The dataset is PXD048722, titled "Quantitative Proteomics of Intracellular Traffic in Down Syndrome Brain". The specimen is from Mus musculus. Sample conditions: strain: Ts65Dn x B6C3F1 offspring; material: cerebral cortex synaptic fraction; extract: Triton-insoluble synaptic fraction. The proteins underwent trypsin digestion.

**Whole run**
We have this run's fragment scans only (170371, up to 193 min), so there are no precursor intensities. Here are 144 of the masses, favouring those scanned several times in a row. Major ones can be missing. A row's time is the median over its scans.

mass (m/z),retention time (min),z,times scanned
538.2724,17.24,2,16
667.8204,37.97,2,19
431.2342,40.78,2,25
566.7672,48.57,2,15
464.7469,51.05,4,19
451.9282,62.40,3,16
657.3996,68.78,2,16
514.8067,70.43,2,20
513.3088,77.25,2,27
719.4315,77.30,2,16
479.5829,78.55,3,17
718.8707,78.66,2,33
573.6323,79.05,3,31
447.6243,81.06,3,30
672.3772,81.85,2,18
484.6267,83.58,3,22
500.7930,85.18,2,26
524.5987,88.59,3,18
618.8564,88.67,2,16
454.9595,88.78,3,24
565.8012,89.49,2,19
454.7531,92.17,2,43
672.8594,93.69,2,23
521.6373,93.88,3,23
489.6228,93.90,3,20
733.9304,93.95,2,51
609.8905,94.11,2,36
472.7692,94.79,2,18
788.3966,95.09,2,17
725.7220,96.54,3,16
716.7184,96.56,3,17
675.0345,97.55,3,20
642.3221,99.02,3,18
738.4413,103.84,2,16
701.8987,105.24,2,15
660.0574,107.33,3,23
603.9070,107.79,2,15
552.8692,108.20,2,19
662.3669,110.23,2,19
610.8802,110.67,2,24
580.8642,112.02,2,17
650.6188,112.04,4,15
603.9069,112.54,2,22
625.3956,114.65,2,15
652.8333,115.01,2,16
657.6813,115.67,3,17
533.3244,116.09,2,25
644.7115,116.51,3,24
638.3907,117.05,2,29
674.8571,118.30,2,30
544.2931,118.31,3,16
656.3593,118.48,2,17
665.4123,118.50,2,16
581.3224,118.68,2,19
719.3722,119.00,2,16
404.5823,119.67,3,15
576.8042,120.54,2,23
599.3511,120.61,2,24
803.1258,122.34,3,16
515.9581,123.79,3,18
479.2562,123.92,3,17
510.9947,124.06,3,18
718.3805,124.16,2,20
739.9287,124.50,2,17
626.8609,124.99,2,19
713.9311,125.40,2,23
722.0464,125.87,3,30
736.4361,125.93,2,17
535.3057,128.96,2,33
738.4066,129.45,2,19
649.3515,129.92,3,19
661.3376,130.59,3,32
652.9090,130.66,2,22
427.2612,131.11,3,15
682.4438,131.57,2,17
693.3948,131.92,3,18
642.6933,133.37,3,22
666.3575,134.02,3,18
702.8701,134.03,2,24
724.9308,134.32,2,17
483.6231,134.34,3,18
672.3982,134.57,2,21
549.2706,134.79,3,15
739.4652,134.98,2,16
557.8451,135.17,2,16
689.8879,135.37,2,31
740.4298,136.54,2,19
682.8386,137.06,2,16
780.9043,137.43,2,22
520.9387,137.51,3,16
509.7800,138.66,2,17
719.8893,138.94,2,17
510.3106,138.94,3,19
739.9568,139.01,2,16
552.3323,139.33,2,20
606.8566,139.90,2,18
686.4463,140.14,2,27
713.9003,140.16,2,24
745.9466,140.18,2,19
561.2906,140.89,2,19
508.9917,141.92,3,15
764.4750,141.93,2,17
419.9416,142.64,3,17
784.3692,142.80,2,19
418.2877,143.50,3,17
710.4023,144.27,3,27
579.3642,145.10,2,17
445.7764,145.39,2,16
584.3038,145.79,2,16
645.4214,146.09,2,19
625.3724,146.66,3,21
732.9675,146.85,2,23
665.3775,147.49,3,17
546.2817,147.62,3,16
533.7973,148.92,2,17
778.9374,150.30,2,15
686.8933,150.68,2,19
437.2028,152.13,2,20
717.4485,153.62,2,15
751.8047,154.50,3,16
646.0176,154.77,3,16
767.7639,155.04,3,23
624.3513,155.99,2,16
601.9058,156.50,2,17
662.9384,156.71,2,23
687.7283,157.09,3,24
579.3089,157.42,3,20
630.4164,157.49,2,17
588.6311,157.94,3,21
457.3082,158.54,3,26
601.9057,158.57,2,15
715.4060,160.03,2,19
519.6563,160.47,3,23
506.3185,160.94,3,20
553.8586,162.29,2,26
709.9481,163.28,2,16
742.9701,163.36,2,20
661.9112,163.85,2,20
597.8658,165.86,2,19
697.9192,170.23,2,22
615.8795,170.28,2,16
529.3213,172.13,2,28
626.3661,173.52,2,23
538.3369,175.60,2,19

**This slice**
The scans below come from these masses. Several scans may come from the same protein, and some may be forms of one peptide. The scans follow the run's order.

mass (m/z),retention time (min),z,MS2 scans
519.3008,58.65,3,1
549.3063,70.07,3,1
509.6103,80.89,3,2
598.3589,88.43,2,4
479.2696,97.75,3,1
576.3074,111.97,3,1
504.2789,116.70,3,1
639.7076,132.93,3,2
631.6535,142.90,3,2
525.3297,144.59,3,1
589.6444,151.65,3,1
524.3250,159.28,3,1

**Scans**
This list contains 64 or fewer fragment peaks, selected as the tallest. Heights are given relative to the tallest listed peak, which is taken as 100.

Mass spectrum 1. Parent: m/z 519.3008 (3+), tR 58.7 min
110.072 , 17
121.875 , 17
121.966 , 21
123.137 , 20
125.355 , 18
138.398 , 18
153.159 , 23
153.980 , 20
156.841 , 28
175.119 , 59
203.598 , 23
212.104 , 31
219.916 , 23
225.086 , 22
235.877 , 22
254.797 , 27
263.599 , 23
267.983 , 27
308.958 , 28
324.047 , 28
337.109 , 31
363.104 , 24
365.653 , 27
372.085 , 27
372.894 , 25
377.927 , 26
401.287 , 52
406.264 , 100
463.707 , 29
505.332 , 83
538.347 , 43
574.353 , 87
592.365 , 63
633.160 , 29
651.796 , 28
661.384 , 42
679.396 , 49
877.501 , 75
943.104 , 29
First choice: (+304.21)-TVSSPNQHLLR
Confidence in the match: very strong
What each peak is: 406.264: b1, 574.353: b3-H2O, 505.332: b2, 877.501: y7, 592.365: b3, 175.119: y1, 401.287: y3, 679.396: b4, 538.347: y4, 661.384: b4-H2O, 212.104: internal PN, 110.072: immonium H

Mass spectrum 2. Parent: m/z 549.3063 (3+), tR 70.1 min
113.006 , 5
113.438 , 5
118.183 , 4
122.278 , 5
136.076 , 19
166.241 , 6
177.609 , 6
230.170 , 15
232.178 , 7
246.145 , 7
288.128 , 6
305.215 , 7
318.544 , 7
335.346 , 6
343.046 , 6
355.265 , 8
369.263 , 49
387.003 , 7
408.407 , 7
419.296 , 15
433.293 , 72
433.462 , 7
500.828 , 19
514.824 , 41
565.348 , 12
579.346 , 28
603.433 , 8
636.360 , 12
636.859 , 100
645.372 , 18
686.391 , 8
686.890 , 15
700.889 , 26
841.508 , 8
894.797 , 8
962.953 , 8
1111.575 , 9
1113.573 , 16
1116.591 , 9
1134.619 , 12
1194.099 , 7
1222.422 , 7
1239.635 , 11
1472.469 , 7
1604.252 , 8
First choice: (+304.21)-K(+304.21)QYEDQLN
Confidence in the match: very strong
What each peak is: 636.859: b5 2+, 433.293: b2 2+, 369.263: b1 2+, 514.824: b3 2+, 579.346: b4 2+, 700.889: b6 2+, 136.076: immonium Y, 246.145: y2, 305.215: tag ion

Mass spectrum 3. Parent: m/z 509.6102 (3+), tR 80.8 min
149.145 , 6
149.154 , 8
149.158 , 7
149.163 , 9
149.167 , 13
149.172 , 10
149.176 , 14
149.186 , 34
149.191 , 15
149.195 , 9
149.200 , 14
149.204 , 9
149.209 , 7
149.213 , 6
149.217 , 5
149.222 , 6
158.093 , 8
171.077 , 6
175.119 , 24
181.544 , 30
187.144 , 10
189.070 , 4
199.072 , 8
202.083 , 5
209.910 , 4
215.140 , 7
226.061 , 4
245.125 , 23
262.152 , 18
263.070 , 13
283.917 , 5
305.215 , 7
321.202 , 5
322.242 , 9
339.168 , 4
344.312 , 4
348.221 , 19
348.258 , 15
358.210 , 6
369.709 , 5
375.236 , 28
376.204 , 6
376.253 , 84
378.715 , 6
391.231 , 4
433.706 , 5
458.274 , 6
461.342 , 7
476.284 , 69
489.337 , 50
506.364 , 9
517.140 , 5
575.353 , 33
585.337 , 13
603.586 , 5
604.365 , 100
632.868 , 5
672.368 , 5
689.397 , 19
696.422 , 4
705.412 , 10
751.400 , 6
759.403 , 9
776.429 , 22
First choice: (+304.21)-AIDM(+15.99)SNVTLSR
Confidence in the match: very strong
What each peak is: 604.365: b3, 376.253: b1, 476.284: y4, 489.337: b2, 575.353: y5, 375.236: y3, 175.119: y1, 245.125: y2-NH3, 776.429: y7, 689.397: y6, 262.152: y2, 348.258: a1, 263.070: internal DM(+15.99), 187.144: internal TL-CO, 759.403: y7-NH3, 158.093: y1-NH3, 461.342: a2, 215.140: internal TL, 305.215: tag ion, 458.274: y4-H2O, 358.210: y3-NH3, 751.400: b4, 672.368: y6-NH3, 202.083: internal SN

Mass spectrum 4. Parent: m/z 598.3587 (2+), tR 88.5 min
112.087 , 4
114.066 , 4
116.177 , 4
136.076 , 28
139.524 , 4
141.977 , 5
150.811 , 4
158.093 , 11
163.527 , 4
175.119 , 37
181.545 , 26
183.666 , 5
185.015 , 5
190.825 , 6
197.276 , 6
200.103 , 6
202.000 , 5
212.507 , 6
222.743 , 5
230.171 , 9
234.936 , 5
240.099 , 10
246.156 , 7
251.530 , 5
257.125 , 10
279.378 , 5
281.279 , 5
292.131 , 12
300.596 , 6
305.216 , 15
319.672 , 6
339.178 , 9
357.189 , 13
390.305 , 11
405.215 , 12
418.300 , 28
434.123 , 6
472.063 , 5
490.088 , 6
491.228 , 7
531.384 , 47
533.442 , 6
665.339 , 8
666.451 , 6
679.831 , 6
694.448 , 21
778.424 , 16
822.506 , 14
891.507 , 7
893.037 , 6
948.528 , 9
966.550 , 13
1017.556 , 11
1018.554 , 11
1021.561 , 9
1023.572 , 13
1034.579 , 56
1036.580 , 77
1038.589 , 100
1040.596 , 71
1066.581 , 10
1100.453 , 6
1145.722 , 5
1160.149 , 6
First choice: (+304.21)-LLYQQAR
Confidence in the match: strong
What each peak is: 531.384: b2, 175.119: y1, 136.076: immonium Y, 418.300: b1, 694.448: b3, 778.424: y6, 305.216: tag ion, 822.506: b4, 357.189: y3-NH3, 405.215: internal LYQ, 390.305: a1, 158.093: y1-NH3, 665.339: y5, 246.156: y2, 491.228: internal YQQA, 666.451: a3, 112.087: immonium R-NH3

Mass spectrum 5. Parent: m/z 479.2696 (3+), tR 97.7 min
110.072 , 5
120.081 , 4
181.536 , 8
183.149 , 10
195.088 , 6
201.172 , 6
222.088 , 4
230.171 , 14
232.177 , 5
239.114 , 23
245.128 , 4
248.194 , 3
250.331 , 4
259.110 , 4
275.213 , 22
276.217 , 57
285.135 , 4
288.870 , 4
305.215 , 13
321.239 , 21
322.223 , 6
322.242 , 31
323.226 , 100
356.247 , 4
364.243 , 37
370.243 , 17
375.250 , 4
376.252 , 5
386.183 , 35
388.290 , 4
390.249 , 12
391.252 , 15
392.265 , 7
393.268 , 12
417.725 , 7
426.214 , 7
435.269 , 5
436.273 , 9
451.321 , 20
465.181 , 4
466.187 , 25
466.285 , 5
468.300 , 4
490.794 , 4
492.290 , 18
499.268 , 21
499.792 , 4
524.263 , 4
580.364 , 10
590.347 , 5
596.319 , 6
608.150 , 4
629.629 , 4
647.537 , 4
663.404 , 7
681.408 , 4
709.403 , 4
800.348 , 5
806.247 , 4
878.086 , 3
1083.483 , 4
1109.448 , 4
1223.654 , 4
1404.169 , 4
First choice: THFLPLM(+15.99)EK(+304.21)
Confidence in the match: very strong
What each peak is: 386.183: b3, 239.114: b2, 499.268: b4, 451.321: y1, 305.215: tag ion, 580.364: y2, 663.404: y3-CH4SO, 596.319: b5, 110.072: immonium H, 590.347: y7-H2O 2+, 120.081: immonium F, 709.403: b6, 681.408: a6

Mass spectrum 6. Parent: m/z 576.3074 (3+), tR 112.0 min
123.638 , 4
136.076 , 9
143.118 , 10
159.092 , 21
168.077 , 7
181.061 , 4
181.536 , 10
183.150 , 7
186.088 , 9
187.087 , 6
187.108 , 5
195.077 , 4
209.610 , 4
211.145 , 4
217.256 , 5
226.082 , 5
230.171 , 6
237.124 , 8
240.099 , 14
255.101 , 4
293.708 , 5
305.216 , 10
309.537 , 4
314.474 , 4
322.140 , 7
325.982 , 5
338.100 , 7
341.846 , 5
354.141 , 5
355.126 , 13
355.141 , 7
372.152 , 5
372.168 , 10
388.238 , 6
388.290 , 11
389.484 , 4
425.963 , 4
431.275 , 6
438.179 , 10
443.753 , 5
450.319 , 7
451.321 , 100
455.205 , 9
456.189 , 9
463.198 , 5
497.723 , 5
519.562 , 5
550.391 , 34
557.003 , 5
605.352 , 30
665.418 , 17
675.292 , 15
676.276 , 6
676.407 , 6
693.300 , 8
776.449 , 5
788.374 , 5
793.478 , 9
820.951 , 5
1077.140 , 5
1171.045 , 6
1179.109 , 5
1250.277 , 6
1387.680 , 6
First choice: QGWTYGIQQDVK(+304.21)
Confidence in the match: very strong
What each peak is: 451.321: y1, 550.391: y2, 159.092: immonium W, 665.418: y3, 675.292: b6-H2O, 305.216: tag ion, 372.168: b3, 456.189: b4-NH3, 455.205: b4-H2O, 136.076: immonium Y, 186.088: b2, 793.478: y4, 693.300: b6, 168.077: b2-H2O, 322.140: internal TYG, 355.141: b3-NH3, 388.238: y4-H2O 2+, 676.276: b6-NH3, 372.152: internal QQD, 776.449: y4-NH3, 788.374: b7-H2O

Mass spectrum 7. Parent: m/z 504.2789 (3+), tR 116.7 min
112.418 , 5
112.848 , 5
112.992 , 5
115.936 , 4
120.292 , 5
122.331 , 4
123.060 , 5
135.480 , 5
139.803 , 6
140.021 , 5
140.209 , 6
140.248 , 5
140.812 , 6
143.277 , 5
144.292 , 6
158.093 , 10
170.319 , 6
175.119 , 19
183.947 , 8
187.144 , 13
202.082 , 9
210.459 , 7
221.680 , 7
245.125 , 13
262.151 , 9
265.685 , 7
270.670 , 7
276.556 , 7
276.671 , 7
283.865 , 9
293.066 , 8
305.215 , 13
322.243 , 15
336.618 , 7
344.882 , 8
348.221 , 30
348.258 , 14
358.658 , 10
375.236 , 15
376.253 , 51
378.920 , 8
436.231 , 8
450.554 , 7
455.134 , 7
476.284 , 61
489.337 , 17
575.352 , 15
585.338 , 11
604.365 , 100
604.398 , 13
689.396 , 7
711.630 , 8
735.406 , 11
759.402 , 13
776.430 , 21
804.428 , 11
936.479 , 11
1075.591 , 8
Relative to scan 3, the neutral mass is about 15.99 Da lighter. Recurring here: scan 3's b3, y1, y2, y3, y4, y5, y6 and y7. Shifted by that mass: that scan's b4 to 735.406.
First choice: (+304.21)-AIDMSNVTLSR
Confidence in the match: very strong
What each peak is: 604.365: b3, 476.284: y4, 376.253: b1, 776.430: y7, 175.119: y1, 489.337: b2, 575.352: y5, 375.236: y3, 348.258: a1, 759.402: y7-NH3, 305.215: tag ion, 245.125: y2-NH3, 936.479: b6, 735.406: b4, 804.428: b5-H2O, 158.093: y1-NH3, 262.151: y2, 202.082: internal SN, 689.396: y6

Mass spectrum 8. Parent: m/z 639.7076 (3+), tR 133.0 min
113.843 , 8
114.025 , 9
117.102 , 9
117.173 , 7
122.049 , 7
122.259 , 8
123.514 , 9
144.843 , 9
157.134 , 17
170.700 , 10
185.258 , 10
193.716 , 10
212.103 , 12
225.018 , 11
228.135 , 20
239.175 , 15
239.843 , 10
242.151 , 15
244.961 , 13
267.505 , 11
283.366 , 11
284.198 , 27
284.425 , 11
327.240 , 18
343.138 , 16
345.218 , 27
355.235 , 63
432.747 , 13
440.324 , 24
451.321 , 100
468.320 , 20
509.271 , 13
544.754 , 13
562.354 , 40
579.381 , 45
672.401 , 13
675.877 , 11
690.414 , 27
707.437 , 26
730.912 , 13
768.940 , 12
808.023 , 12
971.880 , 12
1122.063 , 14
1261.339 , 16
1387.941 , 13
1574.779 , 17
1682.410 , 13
First choice: LGIAILNGGNSTVQQK(+304.21)
Confidence in the match: strong
What each peak is: 451.321: y1, 355.235: b4, 579.381: y2, 562.354: y2-NH3, 690.414: y3-NH3, 284.198: b3, 707.437: y3, 440.324: a5, 468.320: b5, 228.135: internal LN, 327.240: a4, 343.138: internal NGGN, 242.151: internal GIA

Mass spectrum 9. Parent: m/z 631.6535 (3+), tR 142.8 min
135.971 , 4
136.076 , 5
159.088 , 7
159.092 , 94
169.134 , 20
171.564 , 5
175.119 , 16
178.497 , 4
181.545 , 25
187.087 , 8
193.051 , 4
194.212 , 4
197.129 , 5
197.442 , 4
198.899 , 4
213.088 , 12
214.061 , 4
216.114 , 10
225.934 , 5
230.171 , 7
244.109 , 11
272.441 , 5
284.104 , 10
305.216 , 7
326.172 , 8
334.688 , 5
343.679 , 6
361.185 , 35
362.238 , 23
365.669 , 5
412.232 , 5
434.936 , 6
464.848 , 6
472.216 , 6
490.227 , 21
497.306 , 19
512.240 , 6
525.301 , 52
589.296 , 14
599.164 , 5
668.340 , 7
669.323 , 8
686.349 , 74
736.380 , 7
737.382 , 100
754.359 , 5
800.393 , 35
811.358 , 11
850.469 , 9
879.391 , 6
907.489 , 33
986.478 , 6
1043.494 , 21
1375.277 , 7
First choice: (+304.21)-GYPDIGWNPVEGER
Confidence in the match: very strong
What each peak is: 737.382: b4, 159.092: immonium W, 686.349: y6, 525.301: b2, 800.393: y7, 361.185: y3, 907.489: b6, 362.238: b1, 1043.494: y9, 490.227: y4, 169.134: internal PV-CO, 497.306: a2, 175.119: y1, 589.296: y5, 213.088: internal PD, 244.109: internal GW, 216.114: internal GW-CO, 850.469: b5, 669.323: y6-NH3, 326.172: internal PDI, 305.216: tag ion, 668.340: y6-H2O, 512.240: internal PVEGE, 343.679: y6 2+, 472.216: y4-H2O, 986.478: y8, 197.129: internal PV, 136.076: immonium Y

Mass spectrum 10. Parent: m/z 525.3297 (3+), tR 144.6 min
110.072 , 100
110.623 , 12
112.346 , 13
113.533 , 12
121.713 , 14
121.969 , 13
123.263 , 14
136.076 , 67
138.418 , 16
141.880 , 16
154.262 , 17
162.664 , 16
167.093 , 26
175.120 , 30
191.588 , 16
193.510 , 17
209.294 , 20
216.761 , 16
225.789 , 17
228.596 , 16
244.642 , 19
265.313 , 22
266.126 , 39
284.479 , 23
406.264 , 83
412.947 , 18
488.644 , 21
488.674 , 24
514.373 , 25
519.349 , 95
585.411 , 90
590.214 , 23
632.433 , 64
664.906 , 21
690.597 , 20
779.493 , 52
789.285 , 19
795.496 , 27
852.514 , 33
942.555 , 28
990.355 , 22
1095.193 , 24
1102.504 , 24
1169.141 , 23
First choice: (+304.21)-TLLYGHAILLR
Confidence in the match: very strong
What each peak is: 110.072: immonium H, 519.349: b2, 585.411: y5, 406.264: b1, 136.076: immonium Y, 632.433: b3, 779.493: y7, 266.126: internal GHA, 852.514: b5, 175.120: y1, 942.555: y8, 795.496: b4, 514.373: y4

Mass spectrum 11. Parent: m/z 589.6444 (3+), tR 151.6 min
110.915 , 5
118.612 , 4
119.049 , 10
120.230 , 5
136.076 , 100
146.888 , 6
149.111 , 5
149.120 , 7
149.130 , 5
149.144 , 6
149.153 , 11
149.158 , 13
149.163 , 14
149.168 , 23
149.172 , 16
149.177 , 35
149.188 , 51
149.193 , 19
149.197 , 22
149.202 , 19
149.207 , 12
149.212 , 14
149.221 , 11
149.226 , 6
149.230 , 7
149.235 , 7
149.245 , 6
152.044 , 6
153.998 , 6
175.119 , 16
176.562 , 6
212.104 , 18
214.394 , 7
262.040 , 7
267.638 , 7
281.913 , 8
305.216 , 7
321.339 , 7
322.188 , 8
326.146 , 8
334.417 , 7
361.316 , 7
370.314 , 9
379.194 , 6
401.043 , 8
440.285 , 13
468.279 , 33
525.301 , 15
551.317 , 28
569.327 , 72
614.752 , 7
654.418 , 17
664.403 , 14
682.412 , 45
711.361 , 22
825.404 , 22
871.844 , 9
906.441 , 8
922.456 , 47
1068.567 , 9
First choice: (+304.21)-YTLYPNNFQFR
Confidence in the match: very strong
What each peak is: 136.076: immonium Y, 569.327: b2, 922.456: y7, 682.412: b3, 468.279: b1, 551.317: b2-H2O, 711.361: y5, 825.404: y6, 212.104: internal PN, 654.418: a3, 175.119: y1, 664.403: b3-H2O, 440.285: a1, 322.188: y2, 326.146: internal PNN, 305.216: tag ion

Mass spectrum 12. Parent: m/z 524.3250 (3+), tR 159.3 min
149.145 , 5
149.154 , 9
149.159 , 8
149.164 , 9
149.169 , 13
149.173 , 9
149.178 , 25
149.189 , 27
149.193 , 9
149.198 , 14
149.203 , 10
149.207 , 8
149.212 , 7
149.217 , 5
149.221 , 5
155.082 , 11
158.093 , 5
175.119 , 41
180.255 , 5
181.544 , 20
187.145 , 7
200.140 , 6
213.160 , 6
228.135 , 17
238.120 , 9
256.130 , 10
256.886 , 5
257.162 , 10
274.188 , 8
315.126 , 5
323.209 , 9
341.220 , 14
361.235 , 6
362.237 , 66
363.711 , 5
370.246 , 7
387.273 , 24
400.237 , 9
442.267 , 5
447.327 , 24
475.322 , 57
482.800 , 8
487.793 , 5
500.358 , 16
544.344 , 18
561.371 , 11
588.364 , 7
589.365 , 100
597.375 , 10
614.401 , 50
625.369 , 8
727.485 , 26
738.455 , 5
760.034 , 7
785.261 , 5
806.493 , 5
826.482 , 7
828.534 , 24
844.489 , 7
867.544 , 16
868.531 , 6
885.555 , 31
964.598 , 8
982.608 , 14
First choice: (+304.21)-GLNPGTLNILVR
Confidence in the match: very strong
What each peak is: 589.365: b3, 362.237: b1, 475.322: b2, 614.401: y5, 175.119: y1, 885.555: y8, 727.485: y6, 387.273: y3, 828.534: y7, 447.327: a2, 228.135: internal LN, 867.544: y8-H2O, 500.358: y4, 341.220: internal LNI, 982.608: y9, 561.371: a3, 155.082: internal PG, 256.130: internal PGT, 597.375: y5-NH3, 257.162: y2-NH3, 238.120: internal PGT-H2O, 964.598: y9-H2O, 482.800: y9-H2O 2+, 274.188: y2, 370.246: y3-NH3, 826.482: b6-H2O, 844.489: b6, 213.160: internal LV, 200.140: internal LN-CO, 868.531: y8-NH3, 158.093: y1-NH3, 442.267: internal TLNI

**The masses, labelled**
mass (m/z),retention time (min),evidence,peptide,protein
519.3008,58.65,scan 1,(+304.21)-TVSSPNQHLLR,Ryr2
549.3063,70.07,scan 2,(+304.21)-K(+304.21)QYEDQLN,Ryr2
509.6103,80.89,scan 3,(+304.21)-AIDM(+15.99)SNVTLSR,Ryr2
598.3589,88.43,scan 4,(+304.21)-LLYQQAR,Ryr2
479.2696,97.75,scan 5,THFLPLM(+15.99)EK(+304.21),Ryr2
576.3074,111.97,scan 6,QGWTYGIQQDVK(+304.21),Ryr2
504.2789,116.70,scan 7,(+304.21)-AIDMSNVTLSR,Ryr2
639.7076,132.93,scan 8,LGIAILNGGNSTVQQK(+304.21),Ryr2
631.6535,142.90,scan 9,(+304.21)-GYPDIGWNPVEGER,Ryr2
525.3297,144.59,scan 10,(+304.21)-TLLYGHAILLR,Ryr2 (or a close relative)
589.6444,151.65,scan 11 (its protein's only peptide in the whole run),(+304.21)-YTLYPNNFQFR,Hexa (rests on one peptide)
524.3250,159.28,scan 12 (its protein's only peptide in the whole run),(+304.21)-GLNPGTLNILVR,Ptprk (rests on one peptide)

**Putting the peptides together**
- Scans 1, 2, 3, 4, 5, 6, 7, 8, 9 and 10: 9 peptides of Ryanodine receptor 2 (Ryr2, E9Q401). These scans cover residues 112-122, 740-750, 1014-1025, 2283-2296, 2824-2834, 3316-3324, 3723-3729, 3760-3775 and 4959-4966 of its 4966 residues. 1 of the peptides could also come from a close relative.